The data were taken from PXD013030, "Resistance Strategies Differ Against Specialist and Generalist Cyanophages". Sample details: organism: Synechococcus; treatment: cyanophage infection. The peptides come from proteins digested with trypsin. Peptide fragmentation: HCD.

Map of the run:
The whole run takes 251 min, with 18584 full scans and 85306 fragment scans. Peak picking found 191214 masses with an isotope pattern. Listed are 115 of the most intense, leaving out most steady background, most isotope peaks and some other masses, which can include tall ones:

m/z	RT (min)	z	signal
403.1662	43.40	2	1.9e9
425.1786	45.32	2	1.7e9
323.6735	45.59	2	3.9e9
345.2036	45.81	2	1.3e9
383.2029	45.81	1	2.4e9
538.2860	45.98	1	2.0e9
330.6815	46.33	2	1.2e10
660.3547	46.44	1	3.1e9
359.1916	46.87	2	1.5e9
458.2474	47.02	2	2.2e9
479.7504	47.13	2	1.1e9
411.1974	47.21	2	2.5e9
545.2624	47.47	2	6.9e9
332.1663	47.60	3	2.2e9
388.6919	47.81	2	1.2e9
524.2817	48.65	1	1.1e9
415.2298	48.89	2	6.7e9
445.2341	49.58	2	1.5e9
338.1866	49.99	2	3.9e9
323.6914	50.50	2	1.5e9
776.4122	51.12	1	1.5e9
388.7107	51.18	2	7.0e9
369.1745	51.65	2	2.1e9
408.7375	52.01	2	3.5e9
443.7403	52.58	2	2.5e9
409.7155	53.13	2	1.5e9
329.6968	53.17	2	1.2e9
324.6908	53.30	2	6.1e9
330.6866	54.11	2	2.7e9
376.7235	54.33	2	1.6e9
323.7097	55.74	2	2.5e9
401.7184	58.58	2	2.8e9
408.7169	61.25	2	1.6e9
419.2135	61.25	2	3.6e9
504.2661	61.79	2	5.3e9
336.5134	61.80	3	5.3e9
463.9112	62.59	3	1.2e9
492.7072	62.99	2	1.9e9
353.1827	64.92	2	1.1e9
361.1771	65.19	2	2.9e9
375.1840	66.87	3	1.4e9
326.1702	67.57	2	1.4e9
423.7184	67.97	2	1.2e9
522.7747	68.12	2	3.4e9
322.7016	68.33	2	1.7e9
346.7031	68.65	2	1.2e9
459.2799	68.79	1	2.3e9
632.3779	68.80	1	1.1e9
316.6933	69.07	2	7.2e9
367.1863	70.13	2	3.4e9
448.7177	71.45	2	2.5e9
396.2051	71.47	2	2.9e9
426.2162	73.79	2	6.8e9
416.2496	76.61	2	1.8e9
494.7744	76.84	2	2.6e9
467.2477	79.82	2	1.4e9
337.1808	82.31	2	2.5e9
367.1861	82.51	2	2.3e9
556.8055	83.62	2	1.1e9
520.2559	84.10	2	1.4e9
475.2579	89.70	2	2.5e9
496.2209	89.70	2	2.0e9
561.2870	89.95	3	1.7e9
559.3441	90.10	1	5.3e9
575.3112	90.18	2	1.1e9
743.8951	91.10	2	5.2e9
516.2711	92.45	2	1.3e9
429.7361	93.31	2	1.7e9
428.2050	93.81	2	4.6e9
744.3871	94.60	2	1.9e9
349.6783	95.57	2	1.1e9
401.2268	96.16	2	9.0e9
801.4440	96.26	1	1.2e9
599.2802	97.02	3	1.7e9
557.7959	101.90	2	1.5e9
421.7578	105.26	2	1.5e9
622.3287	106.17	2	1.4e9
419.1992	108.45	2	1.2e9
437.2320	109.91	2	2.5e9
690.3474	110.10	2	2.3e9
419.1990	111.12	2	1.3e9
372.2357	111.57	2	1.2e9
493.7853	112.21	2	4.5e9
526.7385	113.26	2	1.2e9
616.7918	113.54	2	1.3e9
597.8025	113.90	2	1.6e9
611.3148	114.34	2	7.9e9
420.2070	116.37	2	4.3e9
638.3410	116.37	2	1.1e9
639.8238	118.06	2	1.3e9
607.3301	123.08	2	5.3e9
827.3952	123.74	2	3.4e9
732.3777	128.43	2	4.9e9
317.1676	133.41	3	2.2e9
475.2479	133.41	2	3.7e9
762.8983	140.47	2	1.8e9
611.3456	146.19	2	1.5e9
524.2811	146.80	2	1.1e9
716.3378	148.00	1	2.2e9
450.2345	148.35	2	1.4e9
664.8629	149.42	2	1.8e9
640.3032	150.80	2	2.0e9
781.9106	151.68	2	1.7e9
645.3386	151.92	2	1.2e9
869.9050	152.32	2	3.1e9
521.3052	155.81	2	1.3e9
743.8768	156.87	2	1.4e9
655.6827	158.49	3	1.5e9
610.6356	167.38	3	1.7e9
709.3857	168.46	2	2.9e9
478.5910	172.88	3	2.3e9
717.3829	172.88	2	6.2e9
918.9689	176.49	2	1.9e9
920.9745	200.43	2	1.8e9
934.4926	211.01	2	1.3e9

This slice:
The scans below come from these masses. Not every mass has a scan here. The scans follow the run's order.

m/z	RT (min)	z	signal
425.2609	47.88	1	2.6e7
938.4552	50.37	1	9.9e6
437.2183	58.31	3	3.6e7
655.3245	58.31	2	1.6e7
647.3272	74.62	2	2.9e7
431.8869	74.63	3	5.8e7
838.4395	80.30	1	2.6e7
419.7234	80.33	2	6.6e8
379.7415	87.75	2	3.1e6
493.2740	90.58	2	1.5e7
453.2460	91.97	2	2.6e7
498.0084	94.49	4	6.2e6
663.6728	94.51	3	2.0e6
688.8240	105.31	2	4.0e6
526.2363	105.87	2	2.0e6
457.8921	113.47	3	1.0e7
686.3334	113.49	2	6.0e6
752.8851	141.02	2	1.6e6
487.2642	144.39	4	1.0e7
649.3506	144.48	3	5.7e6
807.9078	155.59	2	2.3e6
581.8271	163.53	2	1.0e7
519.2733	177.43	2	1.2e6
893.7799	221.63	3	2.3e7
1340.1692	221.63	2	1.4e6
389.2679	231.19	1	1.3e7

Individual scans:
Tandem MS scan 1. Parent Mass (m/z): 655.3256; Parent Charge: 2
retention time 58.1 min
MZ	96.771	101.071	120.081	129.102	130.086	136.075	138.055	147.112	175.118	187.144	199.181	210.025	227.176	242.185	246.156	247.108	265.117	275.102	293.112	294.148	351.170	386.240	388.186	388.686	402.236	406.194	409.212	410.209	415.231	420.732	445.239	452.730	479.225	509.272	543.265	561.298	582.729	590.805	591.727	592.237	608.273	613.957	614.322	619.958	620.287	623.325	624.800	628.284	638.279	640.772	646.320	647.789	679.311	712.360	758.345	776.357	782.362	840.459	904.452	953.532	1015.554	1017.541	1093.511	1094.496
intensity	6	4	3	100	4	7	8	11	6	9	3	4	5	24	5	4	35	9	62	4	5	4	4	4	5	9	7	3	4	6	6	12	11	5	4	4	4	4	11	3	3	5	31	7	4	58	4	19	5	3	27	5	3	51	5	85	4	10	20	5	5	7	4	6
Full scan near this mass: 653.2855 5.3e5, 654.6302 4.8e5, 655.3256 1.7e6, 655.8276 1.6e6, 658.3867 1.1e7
Identified fragments: 147.112 -> y1, 294.148 -> y2, 351.170 -> y3, 479.225 -> y4, 608.273 -> y5, 679.311 -> y6, 776.357 -> y7, 388.686 -> y7++, 904.452 -> y8, 452.730 -> y8++, 1017.541 -> y9, 509.272 -> y9++, 590.805 -> y10++, 293.112 -> b2, 406.194 -> b3, 129.102 -> y1-H2O, 130.086 -> y1-NH3, 415.231 -> y4-CH4SO, 712.360 -> y7-CH4SO, 758.345 -> y7-H2O, 840.459 -> y8-CH4SO, 420.732 -> y8-CH4SO++, 275.102 -> b2-H2O, 388.186 -> b3-H2O, 614.322 -> b5-NH3, 265.117 -> a2, 623.325 -> precursor-CH4SO++, 646.320 -> precursor-H2O++, 242.185 -> int. IK, 101.071 -> Imm-Q, 136.075 -> Imm-Y
Proposed sequence: EYIKPAEQGM[Oxidation]K
Match probability: 0.99

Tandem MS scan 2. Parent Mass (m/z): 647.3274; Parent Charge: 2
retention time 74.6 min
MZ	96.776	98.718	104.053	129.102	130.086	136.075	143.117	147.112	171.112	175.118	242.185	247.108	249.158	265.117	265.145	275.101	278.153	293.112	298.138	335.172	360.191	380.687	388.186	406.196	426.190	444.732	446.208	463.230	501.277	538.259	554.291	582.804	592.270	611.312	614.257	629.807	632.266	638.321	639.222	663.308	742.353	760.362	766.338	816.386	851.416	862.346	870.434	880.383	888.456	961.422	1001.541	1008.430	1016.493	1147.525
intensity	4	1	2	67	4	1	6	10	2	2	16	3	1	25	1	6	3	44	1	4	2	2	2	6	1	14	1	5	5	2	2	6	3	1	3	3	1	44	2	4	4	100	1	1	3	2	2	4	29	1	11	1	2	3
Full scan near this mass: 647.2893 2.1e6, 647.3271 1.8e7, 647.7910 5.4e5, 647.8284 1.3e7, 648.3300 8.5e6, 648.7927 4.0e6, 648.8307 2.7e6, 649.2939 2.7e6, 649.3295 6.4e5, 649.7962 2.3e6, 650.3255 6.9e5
Compared with scan 1, the neutral mass is about 16.00 Da lighter. Shared peaks include scan 1's b2, b3 and y1. Shifted by that mass: scan 1's y2 to 278.153, y3 to 335.172, y4 to 463.230, y5 to 592.270, y6 to 663.308.
Identified fragments: 147.112 -> y1, 278.153 -> y2, 335.172 -> y3, 463.230 -> y4, 592.270 -> y5, 663.308 -> y6, 760.362 -> y7, 380.687 -> y7++, 888.456 -> y8, 444.732 -> y8++, 1001.541 -> y9, 501.277 -> y9++, 582.804 -> y10++, 293.112 -> b2, 406.196 -> b3, 1016.493 -> b9, 1147.525 -> b10, 129.102 -> y1-H2O, 130.086 -> y1-NH3, 446.208 -> y4-NH3, 742.353 -> y7-H2O, 275.101 -> b2-H2O, 388.186 -> b3-H2O, 265.117 -> a2, 638.321 -> precursor-H2O++, 242.185 -> int. IK, 298.138 -> int. PAE, 614.257 -> int. PAEQGM, 104.053 -> Imm-M, 136.075 -> Imm-Y
Proposed sequence: EYIKPAEQGMK
Match probability: 0.99

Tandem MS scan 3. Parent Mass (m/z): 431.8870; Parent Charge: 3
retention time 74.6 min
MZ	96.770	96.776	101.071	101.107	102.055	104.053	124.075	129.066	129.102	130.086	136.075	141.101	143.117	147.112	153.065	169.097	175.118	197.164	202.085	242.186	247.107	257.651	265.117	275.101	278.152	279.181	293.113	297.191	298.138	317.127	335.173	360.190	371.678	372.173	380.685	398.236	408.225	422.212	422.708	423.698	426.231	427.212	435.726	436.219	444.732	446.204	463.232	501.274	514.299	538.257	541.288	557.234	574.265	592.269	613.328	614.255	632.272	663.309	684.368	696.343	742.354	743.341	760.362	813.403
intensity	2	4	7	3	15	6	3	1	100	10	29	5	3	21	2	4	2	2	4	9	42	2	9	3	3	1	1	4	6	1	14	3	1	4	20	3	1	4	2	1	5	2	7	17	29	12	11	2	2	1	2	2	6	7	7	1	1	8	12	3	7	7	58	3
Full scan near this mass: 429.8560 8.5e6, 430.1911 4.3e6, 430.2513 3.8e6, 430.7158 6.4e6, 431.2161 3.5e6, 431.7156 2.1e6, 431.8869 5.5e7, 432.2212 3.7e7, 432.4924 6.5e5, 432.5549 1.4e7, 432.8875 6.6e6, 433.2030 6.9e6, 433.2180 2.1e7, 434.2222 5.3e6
The same neutral mass as scan 2, at another charge and at about the same time. The peaks in common include that scan's y3, y4, y5, y6, y7, y7++, y8++ and y9++.
Identified fragments: 147.112 -> y1, 278.152 -> y2, 335.173 -> y3, 463.232 -> y4, 592.269 -> y5, 663.309 -> y6, 760.362 -> y7, 380.685 -> y7++, 444.732 -> y8++, 501.274 -> y9++, 293.113 -> b2, 129.102 -> y1-H2O, 130.086 -> y1-NH3, 446.204 -> y4-NH3, 742.354 -> y7-H2O, 743.341 -> y7-NH3, 371.678 -> y7-H2O++, 372.173 -> y7-NH3++, 435.726 -> y8-H2O++, 436.219 -> y8-NH3++, 275.101 -> b2-H2O, 613.328 -> b5-H2O, 684.368 -> b6-H2O, 813.403 -> b7-H2O, 102.055 -> a1, 265.117 -> a2, 141.101 -> int. PA-CO, 169.097 -> int. PA, 242.186 -> int. IK, 297.191 -> int. KPA, 298.138 -> int. PAE, 317.127 -> int. QGM, 426.231 -> int. KPAE, 614.255 -> int. PAEQGM, 101.071 -> Imm-Q, 101.107 -> Imm-K, 104.053 -> Imm-M, 136.075 -> Imm-Y
Proposed sequence: EYIKPAEQGMK
Match probability: 0.99

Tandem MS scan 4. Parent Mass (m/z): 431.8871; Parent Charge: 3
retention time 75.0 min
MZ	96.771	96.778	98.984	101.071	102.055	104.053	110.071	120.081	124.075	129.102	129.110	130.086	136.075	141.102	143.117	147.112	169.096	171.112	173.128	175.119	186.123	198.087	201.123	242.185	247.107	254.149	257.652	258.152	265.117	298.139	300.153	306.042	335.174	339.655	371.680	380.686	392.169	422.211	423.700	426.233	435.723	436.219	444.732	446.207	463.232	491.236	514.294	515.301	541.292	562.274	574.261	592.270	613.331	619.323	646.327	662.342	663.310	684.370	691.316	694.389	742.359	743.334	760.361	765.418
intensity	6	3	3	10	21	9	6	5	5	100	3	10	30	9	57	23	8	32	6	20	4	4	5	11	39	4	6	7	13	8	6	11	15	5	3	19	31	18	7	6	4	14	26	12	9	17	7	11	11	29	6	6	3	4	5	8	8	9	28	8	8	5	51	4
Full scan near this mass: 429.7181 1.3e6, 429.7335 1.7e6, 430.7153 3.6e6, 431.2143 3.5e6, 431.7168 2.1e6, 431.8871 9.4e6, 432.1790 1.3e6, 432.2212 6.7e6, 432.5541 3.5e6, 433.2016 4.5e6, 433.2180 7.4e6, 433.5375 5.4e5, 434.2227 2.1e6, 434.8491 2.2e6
The same precursor as scan 3 and at about the same time. Recurring here: that scan's y1, y3, y4, y5, y6, y7, y7++ and y8++.
Identified fragments: 147.112 -> y1, 335.174 -> y3, 463.232 -> y4, 592.270 -> y5, 663.310 -> y6, 760.361 -> y7, 380.686 -> y7++, 444.732 -> y8++, 129.102 -> y1-H2O, 130.086 -> y1-NH3, 446.207 -> y4-NH3, 574.261 -> y5-H2O, 742.359 -> y7-H2O, 743.334 -> y7-NH3, 371.680 -> y7-H2O++, 435.723 -> y8-H2O++, 436.219 -> y8-NH3++, 613.331 -> b5-H2O, 684.370 -> b6-H2O, 102.055 -> a1, 265.117 -> a2, 298.139 -> int. PAE, 426.233 -> int. KPAE, 101.071 -> Imm-Q, 104.053 -> Imm-M, 136.075 -> Imm-Y
Proposed sequence: EYIKPAEQGMK
Match probability: 0.99

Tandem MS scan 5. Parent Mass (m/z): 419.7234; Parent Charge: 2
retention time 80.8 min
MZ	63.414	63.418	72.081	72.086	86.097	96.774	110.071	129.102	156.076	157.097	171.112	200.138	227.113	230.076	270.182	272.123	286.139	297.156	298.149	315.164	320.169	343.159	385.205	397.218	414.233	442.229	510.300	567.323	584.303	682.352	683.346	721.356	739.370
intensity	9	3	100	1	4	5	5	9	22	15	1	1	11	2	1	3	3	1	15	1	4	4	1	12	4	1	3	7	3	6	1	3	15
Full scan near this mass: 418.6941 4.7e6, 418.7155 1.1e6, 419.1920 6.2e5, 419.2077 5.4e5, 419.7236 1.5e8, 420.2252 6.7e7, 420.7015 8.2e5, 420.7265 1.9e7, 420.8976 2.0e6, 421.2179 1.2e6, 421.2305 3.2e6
Identified fragments: 156.076 -> y1, 227.113 -> y2, 298.149 -> y3, 397.218 -> y4, 510.300 -> y5, 567.323 -> y6, 682.352 -> y7, 739.370 -> y8, 157.097 -> b2, 272.123 -> b3, 442.229 -> b5, 721.356 -> y8-H2O, 129.102 -> a2, 414.233 -> a5, 171.112 -> int. GL, 230.076 -> int. GDG, 270.182 -> int. GLV, 286.139 -> int. DGL, 343.159 -> int. GDGL, 385.205 -> int. DGLV, 72.081 -> Imm-V, 86.097 -> Imm-L/I, 110.071 -> Imm-H
Proposed sequence: VGDGLVAAH
Match probability: 0.99

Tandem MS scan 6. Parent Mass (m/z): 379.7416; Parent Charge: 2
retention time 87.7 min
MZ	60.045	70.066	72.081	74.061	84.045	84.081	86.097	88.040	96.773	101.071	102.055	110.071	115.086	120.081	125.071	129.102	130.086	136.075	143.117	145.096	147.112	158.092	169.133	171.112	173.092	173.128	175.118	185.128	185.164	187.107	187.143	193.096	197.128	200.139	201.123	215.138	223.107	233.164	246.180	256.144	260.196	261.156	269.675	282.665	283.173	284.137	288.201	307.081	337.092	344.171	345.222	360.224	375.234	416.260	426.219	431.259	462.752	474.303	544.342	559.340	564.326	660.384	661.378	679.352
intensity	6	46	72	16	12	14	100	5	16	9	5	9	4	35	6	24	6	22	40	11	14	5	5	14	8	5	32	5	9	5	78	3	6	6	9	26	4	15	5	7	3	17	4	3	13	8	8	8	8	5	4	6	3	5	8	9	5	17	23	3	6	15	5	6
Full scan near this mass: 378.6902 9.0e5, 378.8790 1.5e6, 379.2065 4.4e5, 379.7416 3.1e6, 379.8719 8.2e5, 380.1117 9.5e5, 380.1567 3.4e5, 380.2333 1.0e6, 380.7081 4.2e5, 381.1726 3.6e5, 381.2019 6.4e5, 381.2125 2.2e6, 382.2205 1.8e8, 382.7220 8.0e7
Identified fragments: 147.112 -> y1, 261.156 -> y2, 360.224 -> y3, 431.259 -> y4, 544.342 -> y5, 215.138 -> b2, 129.102 -> y1-H2O, 130.086 -> y1-NH3, 197.128 -> b2-H2O, 74.061 -> a1, 187.143 -> a2, 143.117 -> int. AV-CO, 171.112 -> int. AV, 185.128 -> int. LA, 72.081 -> Imm-V, 84.081 -> Imm-K-NH3, 86.097 -> Imm-L/I
Proposed sequence: TLLAVNK
Match probability: 0.95

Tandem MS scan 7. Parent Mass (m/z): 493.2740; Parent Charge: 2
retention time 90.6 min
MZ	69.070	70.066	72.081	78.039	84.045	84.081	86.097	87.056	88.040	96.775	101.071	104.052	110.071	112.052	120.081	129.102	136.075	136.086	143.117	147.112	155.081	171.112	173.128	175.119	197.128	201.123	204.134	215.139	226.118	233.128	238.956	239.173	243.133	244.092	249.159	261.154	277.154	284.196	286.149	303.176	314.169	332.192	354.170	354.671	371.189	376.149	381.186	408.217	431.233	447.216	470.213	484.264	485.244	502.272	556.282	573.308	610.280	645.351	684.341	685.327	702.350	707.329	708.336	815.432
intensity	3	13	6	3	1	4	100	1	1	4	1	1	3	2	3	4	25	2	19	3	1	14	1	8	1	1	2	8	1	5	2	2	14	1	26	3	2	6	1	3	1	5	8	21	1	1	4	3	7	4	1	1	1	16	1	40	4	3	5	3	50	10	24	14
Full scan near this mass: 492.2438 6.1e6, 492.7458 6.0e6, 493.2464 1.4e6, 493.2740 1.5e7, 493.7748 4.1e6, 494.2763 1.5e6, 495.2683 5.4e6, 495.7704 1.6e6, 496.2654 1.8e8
Identified fragments: 175.119 -> y1, 303.176 -> y2, 431.233 -> y3, 502.272 -> y4, 573.308 -> y5, 702.350 -> y6, 815.432 -> y7, 408.217 -> y7++, 171.112 -> b2, 284.196 -> b3, 286.149 -> y2-NH3, 485.244 -> y4-NH3, 556.282 -> y5-NH3, 684.341 -> y6-H2O, 685.327 -> y6-NH3, 143.117 -> a2, 484.264 -> precursor-H2O++, 215.139 -> int. IE-CO, 243.133 -> int. IE, 314.169 -> int. IEA, 84.045 -> Imm-E-H2O, 86.097 -> Imm-L/I, 101.071 -> Imm-Q
Proposed sequence: GLIEAAQQR
Match probability: 0.99

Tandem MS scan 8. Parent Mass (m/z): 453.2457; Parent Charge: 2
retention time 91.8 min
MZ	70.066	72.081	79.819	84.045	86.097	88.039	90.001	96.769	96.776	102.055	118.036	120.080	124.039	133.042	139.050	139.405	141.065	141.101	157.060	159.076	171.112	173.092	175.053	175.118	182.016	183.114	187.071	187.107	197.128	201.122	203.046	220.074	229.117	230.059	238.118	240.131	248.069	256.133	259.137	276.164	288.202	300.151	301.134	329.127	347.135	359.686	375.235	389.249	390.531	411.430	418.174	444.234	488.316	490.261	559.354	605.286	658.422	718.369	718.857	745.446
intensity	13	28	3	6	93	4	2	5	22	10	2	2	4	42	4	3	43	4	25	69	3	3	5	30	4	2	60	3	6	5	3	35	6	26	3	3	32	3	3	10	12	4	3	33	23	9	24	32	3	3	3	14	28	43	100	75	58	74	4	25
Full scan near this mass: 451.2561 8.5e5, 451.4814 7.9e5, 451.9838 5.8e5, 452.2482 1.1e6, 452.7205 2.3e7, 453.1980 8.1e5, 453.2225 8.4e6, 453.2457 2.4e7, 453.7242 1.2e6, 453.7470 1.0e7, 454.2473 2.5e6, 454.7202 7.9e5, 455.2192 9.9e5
Identified fragments: 175.118 -> y1, 276.164 -> y2, 375.235 -> y3, 559.354 -> y5, 658.422 -> y6, 745.446 -> y7, 248.069 -> b2, 347.135 -> b3, 259.137 -> y2-NH3, 230.059 -> b2-H2O, 329.127 -> b3-H2O, 133.042 -> a1, 220.074 -> a2, 444.234 -> precursor-H2O++, 171.112 -> int. AV, 183.114 -> int. VT-H2O, 187.107 -> int. SV, 201.122 -> int. VT, 72.081 -> Imm-V, 86.097 -> Imm-L/I
Proposed sequence: C[Carbamidomethyl]SVIAVTR
Match probability: 0.90
Other contenders: C[Carbamidomethyl]SVAIVTR [0.10]

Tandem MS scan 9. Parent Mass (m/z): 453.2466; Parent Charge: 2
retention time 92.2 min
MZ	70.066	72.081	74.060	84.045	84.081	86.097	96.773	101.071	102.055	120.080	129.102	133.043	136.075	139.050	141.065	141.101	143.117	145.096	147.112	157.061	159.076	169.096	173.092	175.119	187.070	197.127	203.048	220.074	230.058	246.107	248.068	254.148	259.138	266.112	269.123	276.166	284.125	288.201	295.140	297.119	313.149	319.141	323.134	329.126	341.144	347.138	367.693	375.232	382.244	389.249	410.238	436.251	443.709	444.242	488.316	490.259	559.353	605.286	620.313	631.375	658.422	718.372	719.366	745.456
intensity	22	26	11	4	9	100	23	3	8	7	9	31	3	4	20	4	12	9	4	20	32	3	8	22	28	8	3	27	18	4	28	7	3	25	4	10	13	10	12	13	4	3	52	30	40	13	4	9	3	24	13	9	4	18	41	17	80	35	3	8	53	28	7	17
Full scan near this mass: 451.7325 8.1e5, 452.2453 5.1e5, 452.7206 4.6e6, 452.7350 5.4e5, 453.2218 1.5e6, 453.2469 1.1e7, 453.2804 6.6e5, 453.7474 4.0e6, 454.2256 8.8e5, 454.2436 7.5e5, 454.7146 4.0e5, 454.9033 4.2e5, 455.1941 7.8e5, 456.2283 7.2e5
The same precursor as scan 8 and at about the same time. Recurring here: that scan's b2, b3, y1, y2, y3, y5, y6 and y7.
Identified fragments: 175.119 -> y1, 276.166 -> y2, 375.232 -> y3, 559.353 -> y5, 658.422 -> y6, 745.456 -> y7, 248.068 -> b2, 347.138 -> b3, 259.138 -> y2-NH3, 230.058 -> b2-H2O, 329.126 -> b3-H2O, 133.043 -> a1, 220.074 -> a2, 319.141 -> a3, 444.242 -> precursor-H2O++, 72.081 -> Imm-V, 74.060 -> Imm-T, 86.097 -> Imm-L/I
Proposed sequence: C[Carbamidomethyl]SVIAVTR
Match probability: 0.98

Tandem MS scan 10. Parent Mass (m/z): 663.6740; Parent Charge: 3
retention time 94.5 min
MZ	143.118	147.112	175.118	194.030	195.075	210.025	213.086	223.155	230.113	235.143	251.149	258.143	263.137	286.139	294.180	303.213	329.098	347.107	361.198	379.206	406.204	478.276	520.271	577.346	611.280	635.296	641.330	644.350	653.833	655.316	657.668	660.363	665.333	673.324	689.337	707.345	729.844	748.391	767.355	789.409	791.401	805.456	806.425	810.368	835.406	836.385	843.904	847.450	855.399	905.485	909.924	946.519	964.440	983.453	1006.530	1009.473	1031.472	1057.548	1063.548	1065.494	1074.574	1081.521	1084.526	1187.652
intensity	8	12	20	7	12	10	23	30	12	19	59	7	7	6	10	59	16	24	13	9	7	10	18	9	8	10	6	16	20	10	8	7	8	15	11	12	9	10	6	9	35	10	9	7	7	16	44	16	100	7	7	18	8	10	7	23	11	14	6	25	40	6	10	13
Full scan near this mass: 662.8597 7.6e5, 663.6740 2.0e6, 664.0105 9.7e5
Identified fragments: 175.118 -> y1, 303.213 -> y2, 660.363 -> y5, 789.409 -> y6, 1084.526 -> y9, 806.425 -> b8, 905.485 -> b9, 1006.530 -> b10, 1063.548 -> b11, 665.333 -> b13++, 729.844 -> b14++, 843.904 -> b16++, 641.330 -> b7-H2O, 835.406 -> b16-NH3++, 657.668 -> precursor-H2O+++, 258.143 -> int. VTG
Proposed sequence: RAGSSVTFVTGHEEIDKR
Match probability: 0.99

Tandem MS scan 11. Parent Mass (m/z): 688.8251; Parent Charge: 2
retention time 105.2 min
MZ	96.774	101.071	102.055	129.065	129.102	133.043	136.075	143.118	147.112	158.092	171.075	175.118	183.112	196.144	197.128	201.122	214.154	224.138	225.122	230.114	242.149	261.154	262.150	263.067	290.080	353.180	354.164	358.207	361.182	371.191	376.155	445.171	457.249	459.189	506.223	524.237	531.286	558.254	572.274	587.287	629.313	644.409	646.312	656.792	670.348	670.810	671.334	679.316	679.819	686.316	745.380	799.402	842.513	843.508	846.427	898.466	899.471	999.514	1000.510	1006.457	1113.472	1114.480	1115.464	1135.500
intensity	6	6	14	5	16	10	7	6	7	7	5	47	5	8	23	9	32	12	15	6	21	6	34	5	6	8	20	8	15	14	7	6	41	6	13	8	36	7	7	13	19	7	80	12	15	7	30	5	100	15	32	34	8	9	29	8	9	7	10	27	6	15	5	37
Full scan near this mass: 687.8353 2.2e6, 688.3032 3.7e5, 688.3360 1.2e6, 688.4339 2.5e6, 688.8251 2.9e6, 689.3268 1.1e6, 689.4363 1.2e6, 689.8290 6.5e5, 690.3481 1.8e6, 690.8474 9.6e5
Identified fragments: 175.118 -> y1, 361.182 -> y3, 531.286 -> y5, 646.312 -> y6, 745.380 -> y7, 846.427 -> y8, 1006.457 -> y9, 1135.500 -> y10, 242.149 -> b2, 371.191 -> b3, 158.092 -> y1-NH3, 224.138 -> b2-H2O, 225.122 -> b2-NH3, 353.180 -> b3-H2O, 354.164 -> b3-NH3, 101.071 -> a1, 214.154 -> a2, 679.819 -> precursor-H2O++, 183.112 -> int. TV-H2O, 201.122 -> int. TV, 290.080 -> int. EC[Carbamidomethyl], 102.055 -> Imm-E, 133.043 -> Imm-C(cam)
Proposed sequence: QLEC[Carbamidomethyl]TVN[Deamidated]GIGER
Match probability: 0.99

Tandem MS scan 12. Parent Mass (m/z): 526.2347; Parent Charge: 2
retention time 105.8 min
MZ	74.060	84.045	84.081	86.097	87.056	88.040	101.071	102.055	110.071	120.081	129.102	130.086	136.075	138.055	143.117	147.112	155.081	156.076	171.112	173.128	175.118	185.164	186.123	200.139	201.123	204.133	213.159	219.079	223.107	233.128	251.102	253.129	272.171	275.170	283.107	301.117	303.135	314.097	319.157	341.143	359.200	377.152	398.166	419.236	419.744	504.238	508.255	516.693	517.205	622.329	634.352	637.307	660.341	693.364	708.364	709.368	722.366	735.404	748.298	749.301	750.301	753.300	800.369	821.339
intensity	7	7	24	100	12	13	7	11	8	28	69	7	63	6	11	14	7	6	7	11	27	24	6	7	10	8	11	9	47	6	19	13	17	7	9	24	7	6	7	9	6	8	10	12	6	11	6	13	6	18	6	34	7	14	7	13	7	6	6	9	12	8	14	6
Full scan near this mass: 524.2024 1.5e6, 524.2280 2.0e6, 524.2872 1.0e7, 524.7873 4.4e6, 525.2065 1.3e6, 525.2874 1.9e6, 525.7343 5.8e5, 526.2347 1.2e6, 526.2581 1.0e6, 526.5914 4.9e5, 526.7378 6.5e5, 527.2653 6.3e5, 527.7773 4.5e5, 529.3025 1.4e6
Identified fragments: no ion series assigned
Proposed sequence: none found

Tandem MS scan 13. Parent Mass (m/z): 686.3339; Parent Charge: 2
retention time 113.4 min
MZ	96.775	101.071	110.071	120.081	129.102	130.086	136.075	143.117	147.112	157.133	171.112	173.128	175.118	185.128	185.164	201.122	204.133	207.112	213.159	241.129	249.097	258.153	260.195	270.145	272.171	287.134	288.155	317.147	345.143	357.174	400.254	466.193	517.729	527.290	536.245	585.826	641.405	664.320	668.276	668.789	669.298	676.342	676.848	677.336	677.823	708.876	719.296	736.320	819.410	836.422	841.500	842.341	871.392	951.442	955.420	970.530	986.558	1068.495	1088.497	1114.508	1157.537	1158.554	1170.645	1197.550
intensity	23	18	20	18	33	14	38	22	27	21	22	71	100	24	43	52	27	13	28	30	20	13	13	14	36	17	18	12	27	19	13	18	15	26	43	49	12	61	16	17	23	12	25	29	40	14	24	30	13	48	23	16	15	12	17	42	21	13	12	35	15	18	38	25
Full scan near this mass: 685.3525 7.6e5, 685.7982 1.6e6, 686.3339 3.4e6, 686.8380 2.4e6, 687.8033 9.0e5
Identified fragments: 175.118 -> y1, 836.422 -> y7, 951.442 -> y8, 1114.508 -> y9, 258.153 -> b2, 536.245 -> b4, 955.420 -> b8, 1068.495 -> b9, 1197.550 -> b10, 287.134 -> y2-NH3, 819.410 -> y7-NH3, 241.129 -> b2-NH3, 677.336 -> precursor-H2O++, 677.823 -> precursor-NH3++, 120.081 -> Imm-F, 136.075 -> Imm-Y
Proposed sequence: TRYDTNFGIER
Match probability: 0.99

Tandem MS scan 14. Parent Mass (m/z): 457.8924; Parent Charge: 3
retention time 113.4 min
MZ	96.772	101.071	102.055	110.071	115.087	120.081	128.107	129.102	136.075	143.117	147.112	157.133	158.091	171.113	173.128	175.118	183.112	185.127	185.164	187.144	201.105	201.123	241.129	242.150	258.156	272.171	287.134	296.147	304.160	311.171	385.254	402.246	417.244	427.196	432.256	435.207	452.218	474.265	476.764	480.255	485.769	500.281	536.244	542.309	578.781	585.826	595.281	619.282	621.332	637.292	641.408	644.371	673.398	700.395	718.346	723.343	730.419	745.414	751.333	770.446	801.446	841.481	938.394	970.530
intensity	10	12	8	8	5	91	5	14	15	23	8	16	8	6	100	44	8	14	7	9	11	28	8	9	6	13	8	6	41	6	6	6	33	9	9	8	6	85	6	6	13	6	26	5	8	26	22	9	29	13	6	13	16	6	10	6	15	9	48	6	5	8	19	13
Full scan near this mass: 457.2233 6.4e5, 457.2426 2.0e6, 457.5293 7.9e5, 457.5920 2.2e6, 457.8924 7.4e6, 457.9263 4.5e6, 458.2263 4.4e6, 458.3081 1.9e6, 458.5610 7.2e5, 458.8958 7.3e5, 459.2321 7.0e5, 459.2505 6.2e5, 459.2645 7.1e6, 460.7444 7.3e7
The same neutral mass as scan 13, in a different charge state and at about the same time. Shared peaks include scan 13's b2, b4 and y1.
Identified fragments: 175.118 -> y1, 304.160 -> y2, 417.244 -> y3, 474.265 -> y4, 621.332 -> y5, 311.171 -> y5++, 258.156 -> b2, 536.244 -> b4, 637.292 -> b5, 751.333 -> b6, 158.091 -> y1-NH3, 287.134 -> y2-NH3, 718.346 -> y6-NH3, 241.129 -> b2-NH3, 619.282 -> b5-H2O, 938.394 -> b8-NH3, 723.343 -> a6, 452.218 -> precursor-NH3+++, 143.117 -> int. GI-CO, 171.113 -> int. GI, 102.055 -> Imm-E, 120.081 -> Imm-F, 136.075 -> Imm-Y
Proposed sequence: TRYDTNFGIER
Match probability: 0.99

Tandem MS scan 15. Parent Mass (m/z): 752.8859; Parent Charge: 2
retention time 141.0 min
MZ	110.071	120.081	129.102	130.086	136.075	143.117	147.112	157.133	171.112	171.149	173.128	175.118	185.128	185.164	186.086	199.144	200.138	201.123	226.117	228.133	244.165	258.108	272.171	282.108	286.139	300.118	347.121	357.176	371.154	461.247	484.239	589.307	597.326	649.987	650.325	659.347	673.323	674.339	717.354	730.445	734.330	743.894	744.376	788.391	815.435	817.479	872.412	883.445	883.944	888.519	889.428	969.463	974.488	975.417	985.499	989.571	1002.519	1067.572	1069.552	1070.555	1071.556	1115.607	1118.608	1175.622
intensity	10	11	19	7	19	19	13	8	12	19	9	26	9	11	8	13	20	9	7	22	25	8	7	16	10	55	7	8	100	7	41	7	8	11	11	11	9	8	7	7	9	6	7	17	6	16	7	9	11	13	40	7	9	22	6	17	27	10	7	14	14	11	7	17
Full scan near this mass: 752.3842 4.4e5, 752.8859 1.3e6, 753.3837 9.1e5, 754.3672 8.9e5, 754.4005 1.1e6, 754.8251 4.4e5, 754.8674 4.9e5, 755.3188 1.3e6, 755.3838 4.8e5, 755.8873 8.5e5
Identified fragments: 175.118 -> y1, 730.445 -> y6, 817.479 -> y7, 888.519 -> y8, 989.571 -> y9, 1118.608 -> y10, 1175.622 -> y11, 744.376 -> precursor-NH3++
Proposed sequence: GSGQGETASSLELIR
Match probability: 0.90

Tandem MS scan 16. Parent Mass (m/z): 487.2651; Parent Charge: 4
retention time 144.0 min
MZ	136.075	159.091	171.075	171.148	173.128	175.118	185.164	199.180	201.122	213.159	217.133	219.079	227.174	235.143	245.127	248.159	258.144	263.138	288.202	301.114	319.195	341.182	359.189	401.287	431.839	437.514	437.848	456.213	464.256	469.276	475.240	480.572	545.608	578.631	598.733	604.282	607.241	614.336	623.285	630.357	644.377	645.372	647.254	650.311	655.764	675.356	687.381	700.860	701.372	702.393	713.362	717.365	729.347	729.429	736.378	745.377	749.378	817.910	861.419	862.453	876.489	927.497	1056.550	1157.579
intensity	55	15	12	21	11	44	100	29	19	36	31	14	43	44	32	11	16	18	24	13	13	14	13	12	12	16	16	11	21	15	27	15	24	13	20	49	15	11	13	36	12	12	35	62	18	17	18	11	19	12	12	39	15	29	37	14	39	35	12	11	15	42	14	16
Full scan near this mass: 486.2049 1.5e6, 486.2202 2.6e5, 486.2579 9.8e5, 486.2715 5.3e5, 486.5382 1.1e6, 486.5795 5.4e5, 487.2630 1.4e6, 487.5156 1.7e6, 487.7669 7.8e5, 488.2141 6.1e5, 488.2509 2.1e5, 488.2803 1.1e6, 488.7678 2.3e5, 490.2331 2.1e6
Identified fragments: 175.118 -> y1, 475.240 -> y3, 604.282 -> y4, 717.365 -> y5, 359.189 -> y5++, 927.497 -> y7, 464.256 -> y7++, 1056.550 -> y8, 700.860 -> y11++, 736.378 -> y12++, 817.910 -> y13++, 545.608 -> y13+++, 578.631 -> y14+++, 213.159 -> b2, 185.164 -> a2, 136.075 -> Imm-Y
Proposed sequence: LVVYADKTEPLIEHYR
Match probability: 0.99

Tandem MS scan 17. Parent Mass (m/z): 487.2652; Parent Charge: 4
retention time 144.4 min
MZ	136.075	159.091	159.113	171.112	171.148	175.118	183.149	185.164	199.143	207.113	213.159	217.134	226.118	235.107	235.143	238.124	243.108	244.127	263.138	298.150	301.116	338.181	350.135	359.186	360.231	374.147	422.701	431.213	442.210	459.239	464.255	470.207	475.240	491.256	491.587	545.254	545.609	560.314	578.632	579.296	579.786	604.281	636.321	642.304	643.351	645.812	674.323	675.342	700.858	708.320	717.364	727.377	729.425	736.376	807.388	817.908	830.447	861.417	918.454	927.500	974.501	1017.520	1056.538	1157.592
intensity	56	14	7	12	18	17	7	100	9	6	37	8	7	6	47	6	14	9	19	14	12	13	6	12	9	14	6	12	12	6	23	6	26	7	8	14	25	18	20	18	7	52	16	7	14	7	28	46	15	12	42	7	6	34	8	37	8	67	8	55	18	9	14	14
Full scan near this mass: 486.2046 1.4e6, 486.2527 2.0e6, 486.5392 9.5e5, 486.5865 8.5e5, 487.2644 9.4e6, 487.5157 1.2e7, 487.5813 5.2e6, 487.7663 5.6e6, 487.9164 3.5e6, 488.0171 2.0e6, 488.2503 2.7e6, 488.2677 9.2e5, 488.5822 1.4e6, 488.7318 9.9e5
Same precursor as scan 16 and at about the same time. Recurring here: that scan's y7, y7++, y8, y11++, y12++, y13++, y13+++ and y14+++.
Identified fragments: 175.118 -> y1, 338.181 -> y2, 475.240 -> y3, 238.124 -> y3++, 604.281 -> y4, 717.364 -> y5, 359.186 -> y5++, 830.447 -> y6, 927.500 -> y7, 464.255 -> y7++, 1056.538 -> y8, 1157.592 -> y9, 579.296 -> y9++, 643.351 -> y10++, 700.858 -> y11++, 736.376 -> y12++, 491.256 -> y12+++, 817.908 -> y13++, 545.609 -> y13+++, 578.632 -> y14+++, 213.159 -> b2, 727.377 -> y12-H2O++, 185.164 -> a2, 171.148 -> int. VV-CO, 199.143 -> int. VV, 207.113 -> int. YA-CO, 235.107 -> int. YA, 235.143 -> int. VY-CO, 244.127 -> int. DK, 263.138 -> int. VY, 350.135 -> int. YAD, 136.075 -> Imm-Y, 491.587 -> y12+++ isotope
Proposed sequence: LVVYADKTEPLIEHYR
Match probability: 0.99

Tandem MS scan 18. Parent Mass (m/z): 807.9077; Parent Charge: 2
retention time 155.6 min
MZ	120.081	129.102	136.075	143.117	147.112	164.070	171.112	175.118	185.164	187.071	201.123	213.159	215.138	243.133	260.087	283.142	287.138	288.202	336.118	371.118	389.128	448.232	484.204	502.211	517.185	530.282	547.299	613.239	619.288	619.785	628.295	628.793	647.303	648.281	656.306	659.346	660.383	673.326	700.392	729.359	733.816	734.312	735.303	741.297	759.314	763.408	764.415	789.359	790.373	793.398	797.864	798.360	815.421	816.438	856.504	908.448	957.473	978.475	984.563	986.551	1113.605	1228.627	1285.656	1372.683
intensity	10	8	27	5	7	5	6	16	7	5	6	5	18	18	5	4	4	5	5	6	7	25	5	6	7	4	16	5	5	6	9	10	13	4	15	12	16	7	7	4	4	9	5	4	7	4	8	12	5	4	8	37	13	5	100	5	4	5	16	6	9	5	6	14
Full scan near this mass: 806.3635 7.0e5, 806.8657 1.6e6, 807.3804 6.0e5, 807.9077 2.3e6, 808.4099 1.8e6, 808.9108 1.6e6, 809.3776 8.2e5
Identified fragments: 175.118 -> y1, 288.202 -> y2, 448.232 -> y3, 547.299 -> y4, 660.383 -> y5, 856.504 -> y7, 984.563 -> y8, 1113.605 -> y9, 1228.627 -> y10, 1285.656 -> y11, 1372.683 -> y12, 243.133 -> b2, 502.211 -> b5, 759.314 -> b7, 484.204 -> b5-H2O, 613.239 -> b6-H2O, 741.297 -> b7-H2O, 215.138 -> a2, 185.164 -> int. VL-CO, 213.159 -> int. VL, 260.087 -> int. SGD, 389.128 -> int. ESGD
Proposed sequence: LESGDEQPVLVC[Carbamidomethyl]LR
Match probability: 0.99

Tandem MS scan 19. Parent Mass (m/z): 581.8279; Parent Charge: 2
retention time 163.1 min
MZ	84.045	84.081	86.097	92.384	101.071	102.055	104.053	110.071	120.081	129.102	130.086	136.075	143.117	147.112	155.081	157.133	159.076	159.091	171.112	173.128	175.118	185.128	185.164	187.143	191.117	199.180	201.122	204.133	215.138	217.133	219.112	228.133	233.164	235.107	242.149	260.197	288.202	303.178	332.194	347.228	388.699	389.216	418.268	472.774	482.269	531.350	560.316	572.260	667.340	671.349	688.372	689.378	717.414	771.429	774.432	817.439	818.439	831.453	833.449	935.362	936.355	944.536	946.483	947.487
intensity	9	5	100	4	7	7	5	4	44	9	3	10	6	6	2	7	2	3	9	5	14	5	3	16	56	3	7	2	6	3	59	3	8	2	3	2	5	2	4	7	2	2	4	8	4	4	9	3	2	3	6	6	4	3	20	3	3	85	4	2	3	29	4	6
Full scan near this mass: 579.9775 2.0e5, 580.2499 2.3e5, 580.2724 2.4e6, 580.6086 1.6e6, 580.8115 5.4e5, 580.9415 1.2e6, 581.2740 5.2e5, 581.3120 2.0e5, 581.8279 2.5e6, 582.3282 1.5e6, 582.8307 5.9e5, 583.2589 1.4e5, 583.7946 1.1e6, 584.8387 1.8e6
Identified fragments: 147.112 -> y1, 260.197 -> y2, 347.228 -> y3, 418.268 -> y4, 531.350 -> y5, 717.414 -> y7, 774.432 -> y8, 831.453 -> y9, 944.536 -> y10, 472.774 -> y10++, 219.112 -> b2, 332.194 -> b3, 389.216 -> b4, 129.102 -> y1-H2O, 130.086 -> y1-NH3, 191.117 -> a2, 143.117 -> int. IG-CO, 157.133 -> int. LA-CO, 159.076 -> int. AS, 171.112 -> int. IG, 173.128 -> int. SL-CO, 185.128 -> int. LA, 201.122 -> int. SL, 228.133 -> int. IGG, 84.045 -> Imm-E-H2O, 84.081 -> Imm-K-NH3, 86.097 -> Imm-L/I, 102.055 -> Imm-E, 120.081 -> Imm-F
Proposed sequence: AFIGGGELASLK
Match probability: 0.99

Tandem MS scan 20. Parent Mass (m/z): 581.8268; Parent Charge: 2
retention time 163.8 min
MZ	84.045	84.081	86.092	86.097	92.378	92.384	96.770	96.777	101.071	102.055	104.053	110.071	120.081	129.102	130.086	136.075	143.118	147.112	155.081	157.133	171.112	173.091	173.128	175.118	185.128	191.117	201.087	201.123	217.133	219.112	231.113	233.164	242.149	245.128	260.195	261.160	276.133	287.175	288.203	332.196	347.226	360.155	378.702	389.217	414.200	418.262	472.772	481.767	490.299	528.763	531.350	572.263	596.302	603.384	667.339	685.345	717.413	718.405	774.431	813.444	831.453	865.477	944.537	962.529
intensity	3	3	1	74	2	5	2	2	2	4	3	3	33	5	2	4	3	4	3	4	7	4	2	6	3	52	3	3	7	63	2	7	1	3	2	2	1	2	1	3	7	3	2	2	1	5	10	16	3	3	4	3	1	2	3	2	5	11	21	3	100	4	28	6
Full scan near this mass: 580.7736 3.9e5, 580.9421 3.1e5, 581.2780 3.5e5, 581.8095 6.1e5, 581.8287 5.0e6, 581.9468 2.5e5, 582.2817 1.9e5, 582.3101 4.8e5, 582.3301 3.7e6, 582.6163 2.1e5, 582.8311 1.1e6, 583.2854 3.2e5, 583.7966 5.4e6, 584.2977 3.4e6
Same precursor as scan 19. The peaks in common include scan 19's y3, y4, y5, y7, y8, y9, y10 and y10++.
Identified fragments: 147.112 -> y1, 260.195 -> y2, 347.226 -> y3, 418.262 -> y4, 531.350 -> y5, 717.413 -> y7, 774.431 -> y8, 831.453 -> y9, 944.537 -> y10, 472.772 -> y10++, 219.112 -> b2, 332.196 -> b3, 389.217 -> b4, 129.102 -> y1-H2O, 130.086 -> y1-NH3, 813.444 -> y9-H2O, 191.117 -> a2, 143.118 -> int. IG-CO, 157.133 -> int. LA-CO, 171.112 -> int. IG, 173.128 -> int. SL-CO, 185.128 -> int. LA, 201.123 -> int. SL, 233.164 -> int. FI-CO, 261.160 -> int. FI, 84.045 -> Imm-E-H2O, 84.081 -> Imm-K-NH3, 86.097 -> Imm-L/I, 102.055 -> Imm-E, 120.081 -> Imm-F
Proposed sequence: AFIGGGELASLK
Match probability: 0.99

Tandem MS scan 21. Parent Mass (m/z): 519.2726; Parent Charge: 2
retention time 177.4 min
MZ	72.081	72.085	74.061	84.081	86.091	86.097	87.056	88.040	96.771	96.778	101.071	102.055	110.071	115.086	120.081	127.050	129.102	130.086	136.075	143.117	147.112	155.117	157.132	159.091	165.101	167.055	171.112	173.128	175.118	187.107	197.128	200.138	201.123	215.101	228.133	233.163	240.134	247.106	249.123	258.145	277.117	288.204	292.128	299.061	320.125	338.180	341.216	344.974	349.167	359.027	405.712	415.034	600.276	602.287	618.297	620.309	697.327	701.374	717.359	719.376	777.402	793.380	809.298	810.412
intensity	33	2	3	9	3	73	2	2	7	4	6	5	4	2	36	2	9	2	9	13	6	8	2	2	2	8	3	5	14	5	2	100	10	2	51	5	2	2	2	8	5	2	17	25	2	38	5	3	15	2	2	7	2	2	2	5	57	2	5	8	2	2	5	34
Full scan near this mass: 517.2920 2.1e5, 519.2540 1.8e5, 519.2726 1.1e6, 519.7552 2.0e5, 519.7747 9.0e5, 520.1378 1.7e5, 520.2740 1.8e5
Identified fragments: 175.118 -> y1, 338.180 -> y2, 600.276 -> y4, 697.327 -> y5, 349.167 -> y5++, 810.412 -> y6, 405.712 -> y6++, 228.133 -> b2, 341.216 -> b3, 292.128 -> y4-NH3++, 793.380 -> y6-NH3, 87.056 -> a1, 200.138 -> a2, 86.097 -> Imm-L/I, 88.040 -> Imm-D, 120.081 -> Imm-F, 136.075 -> Imm-Y
Proposed sequence: [Carbamidomethyl]-GILPFDYR
Match probability: 0.50

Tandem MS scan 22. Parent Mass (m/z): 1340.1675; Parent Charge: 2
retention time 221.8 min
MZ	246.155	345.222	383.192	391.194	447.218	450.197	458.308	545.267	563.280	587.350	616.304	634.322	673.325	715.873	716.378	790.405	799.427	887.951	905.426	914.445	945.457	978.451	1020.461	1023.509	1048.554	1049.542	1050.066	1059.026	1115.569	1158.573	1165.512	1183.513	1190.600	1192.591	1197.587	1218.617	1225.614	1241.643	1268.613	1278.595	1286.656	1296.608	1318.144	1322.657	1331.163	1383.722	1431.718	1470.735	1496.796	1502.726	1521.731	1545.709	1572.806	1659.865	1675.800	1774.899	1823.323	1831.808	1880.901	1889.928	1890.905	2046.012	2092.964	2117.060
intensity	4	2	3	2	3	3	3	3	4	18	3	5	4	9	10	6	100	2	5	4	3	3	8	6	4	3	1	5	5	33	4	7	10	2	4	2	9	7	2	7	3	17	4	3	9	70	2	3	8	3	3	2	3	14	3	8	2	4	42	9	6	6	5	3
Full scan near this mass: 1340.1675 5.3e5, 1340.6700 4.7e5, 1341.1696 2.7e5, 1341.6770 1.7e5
Identified fragments: 246.155 -> y2, 345.222 -> y3, 458.308 -> y4, 587.350 -> y5, 799.427 -> y7, 914.445 -> y8, 1158.573 -> y10, 1286.656 -> y11, 1383.722 -> y12, 1496.796 -> y13, 1659.865 -> y14, 1774.899 -> y15, 887.951 -> y15++, 1889.928 -> y16, 945.457 -> y16++, 2046.012 -> y18, 1023.509 -> y18++, 2117.060 -> y19, 1059.026 -> y19++, 1115.569 -> y20++, 1225.614 -> y22++, 450.197 -> b4, 563.280 -> b5, 634.322 -> b6, 790.405 -> b8, 905.426 -> b9, 1020.461 -> b10, 1183.513 -> b11, 1296.608 -> b12, 1880.901 -> b17, 2092.964 -> b19, 545.267 -> b5-H2O, 616.304 -> b6-H2O, 673.325 -> b7-H2O, 1165.512 -> b11-H2O, 1278.595 -> b12-H2O, 1268.613 -> a12, 1331.163 -> precursor-H2O++
Proposed sequence: TQGYLAGVDDYIPKPFDPDELVAR
Match probability: 0.99

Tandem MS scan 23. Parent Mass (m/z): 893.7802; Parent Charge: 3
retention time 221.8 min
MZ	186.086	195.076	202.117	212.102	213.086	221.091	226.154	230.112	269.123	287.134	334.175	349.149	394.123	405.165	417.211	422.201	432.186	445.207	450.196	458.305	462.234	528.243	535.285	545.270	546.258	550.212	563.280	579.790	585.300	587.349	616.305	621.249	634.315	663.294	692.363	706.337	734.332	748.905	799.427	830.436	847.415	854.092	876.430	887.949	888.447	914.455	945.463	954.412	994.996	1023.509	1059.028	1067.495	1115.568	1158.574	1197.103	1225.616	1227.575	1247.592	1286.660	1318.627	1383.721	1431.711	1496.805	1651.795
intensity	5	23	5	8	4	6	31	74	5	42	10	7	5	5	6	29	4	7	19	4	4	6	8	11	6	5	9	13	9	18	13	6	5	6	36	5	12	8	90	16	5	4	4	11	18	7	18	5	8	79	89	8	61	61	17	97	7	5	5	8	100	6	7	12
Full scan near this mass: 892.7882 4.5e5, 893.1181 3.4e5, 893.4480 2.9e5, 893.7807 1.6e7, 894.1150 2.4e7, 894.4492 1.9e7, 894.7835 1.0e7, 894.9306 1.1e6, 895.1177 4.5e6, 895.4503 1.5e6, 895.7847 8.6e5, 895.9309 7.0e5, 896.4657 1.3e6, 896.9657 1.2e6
The same neutral mass as scan 22, in a different charge state and at about the same time. Recurring here: scan 22's y12, y13, y15++, y16++, y18++, y19++, y20++ and y22++.
Identified fragments: 458.305 -> y4, 587.349 -> y5, 799.427 -> y7, 914.455 -> y8, 1158.574 -> y10, 579.790 -> y10++, 1286.660 -> y11, 1383.721 -> y12, 692.363 -> y12++, 1496.805 -> y13, 748.905 -> y13++, 830.436 -> y14++, 887.949 -> y15++, 945.463 -> y16++, 994.996 -> y17++, 1023.509 -> y18++, 1059.028 -> y19++, 1115.568 -> y20++, 1197.103 -> y21++, 1225.616 -> y22++, 230.112 -> b2, 287.134 -> b3, 450.196 -> b4, 563.280 -> b5, 634.315 -> b6, 212.102 -> b2-H2O, 213.086 -> b2-NH3, 269.123 -> b3-H2O, 432.186 -> b4-H2O, 545.270 -> b5-H2O, 546.258 -> b5-NH3, 616.305 -> b6-H2O, 202.117 -> a2, 422.201 -> a4, 535.285 -> a5, 186.086 -> int. QG, 221.091 -> int. GY, 226.154 -> int. PK, 334.175 -> int. GYL, 349.149 -> int. QGY, 394.123 -> int. DDY, 462.234 -> int. QGYL, 585.300 -> int. PKPFD, 888.447 -> y15++ isotope
Proposed sequence: TQGYLAGVDDYIPKPFDPDELVAR
Match probability: 0.99

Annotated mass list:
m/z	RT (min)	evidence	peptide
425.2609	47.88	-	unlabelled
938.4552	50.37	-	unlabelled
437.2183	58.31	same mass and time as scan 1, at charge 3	EYIKPAEQGM[Oxidation]K
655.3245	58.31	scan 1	EYIKPAEQGM[Oxidation]K
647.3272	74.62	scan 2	EYIKPAEQGMK
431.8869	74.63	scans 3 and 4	EYIKPAEQGMK
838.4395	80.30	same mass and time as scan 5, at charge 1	VGDGLVAAH
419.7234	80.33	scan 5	VGDGLVAAH
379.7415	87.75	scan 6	TLLAVNK
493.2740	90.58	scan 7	GLIEAAQQR
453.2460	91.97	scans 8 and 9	C[Carbamidomethyl]SVIAVTR
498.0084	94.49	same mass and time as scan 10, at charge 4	RAGSSVTFVTGHEEIDKR
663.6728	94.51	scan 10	RAGSSVTFVTGHEEIDKR
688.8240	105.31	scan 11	QLEC[Carbamidomethyl]TVN[Deamidated]GIGER
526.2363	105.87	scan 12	unlabelled
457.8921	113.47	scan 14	TRYDTNFGIER
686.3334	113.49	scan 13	TRYDTNFGIER
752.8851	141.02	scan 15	GSGQGETASSLELIR
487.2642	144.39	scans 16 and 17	LVVYADKTEPLIEHYR
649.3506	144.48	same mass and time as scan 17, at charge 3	LVVYADKTEPLIEHYR
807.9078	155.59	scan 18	LESGDEQPVLVC[Carbamidomethyl]LR
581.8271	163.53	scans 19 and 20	AFIGGGELASLK
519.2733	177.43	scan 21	[Carbamidomethyl]-GILPFDYR (uncertain)
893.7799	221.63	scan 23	TQGYLAGVDDYIPKPFDPDELVAR
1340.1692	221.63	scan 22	TQGYLAGVDDYIPKPFDPDELVAR
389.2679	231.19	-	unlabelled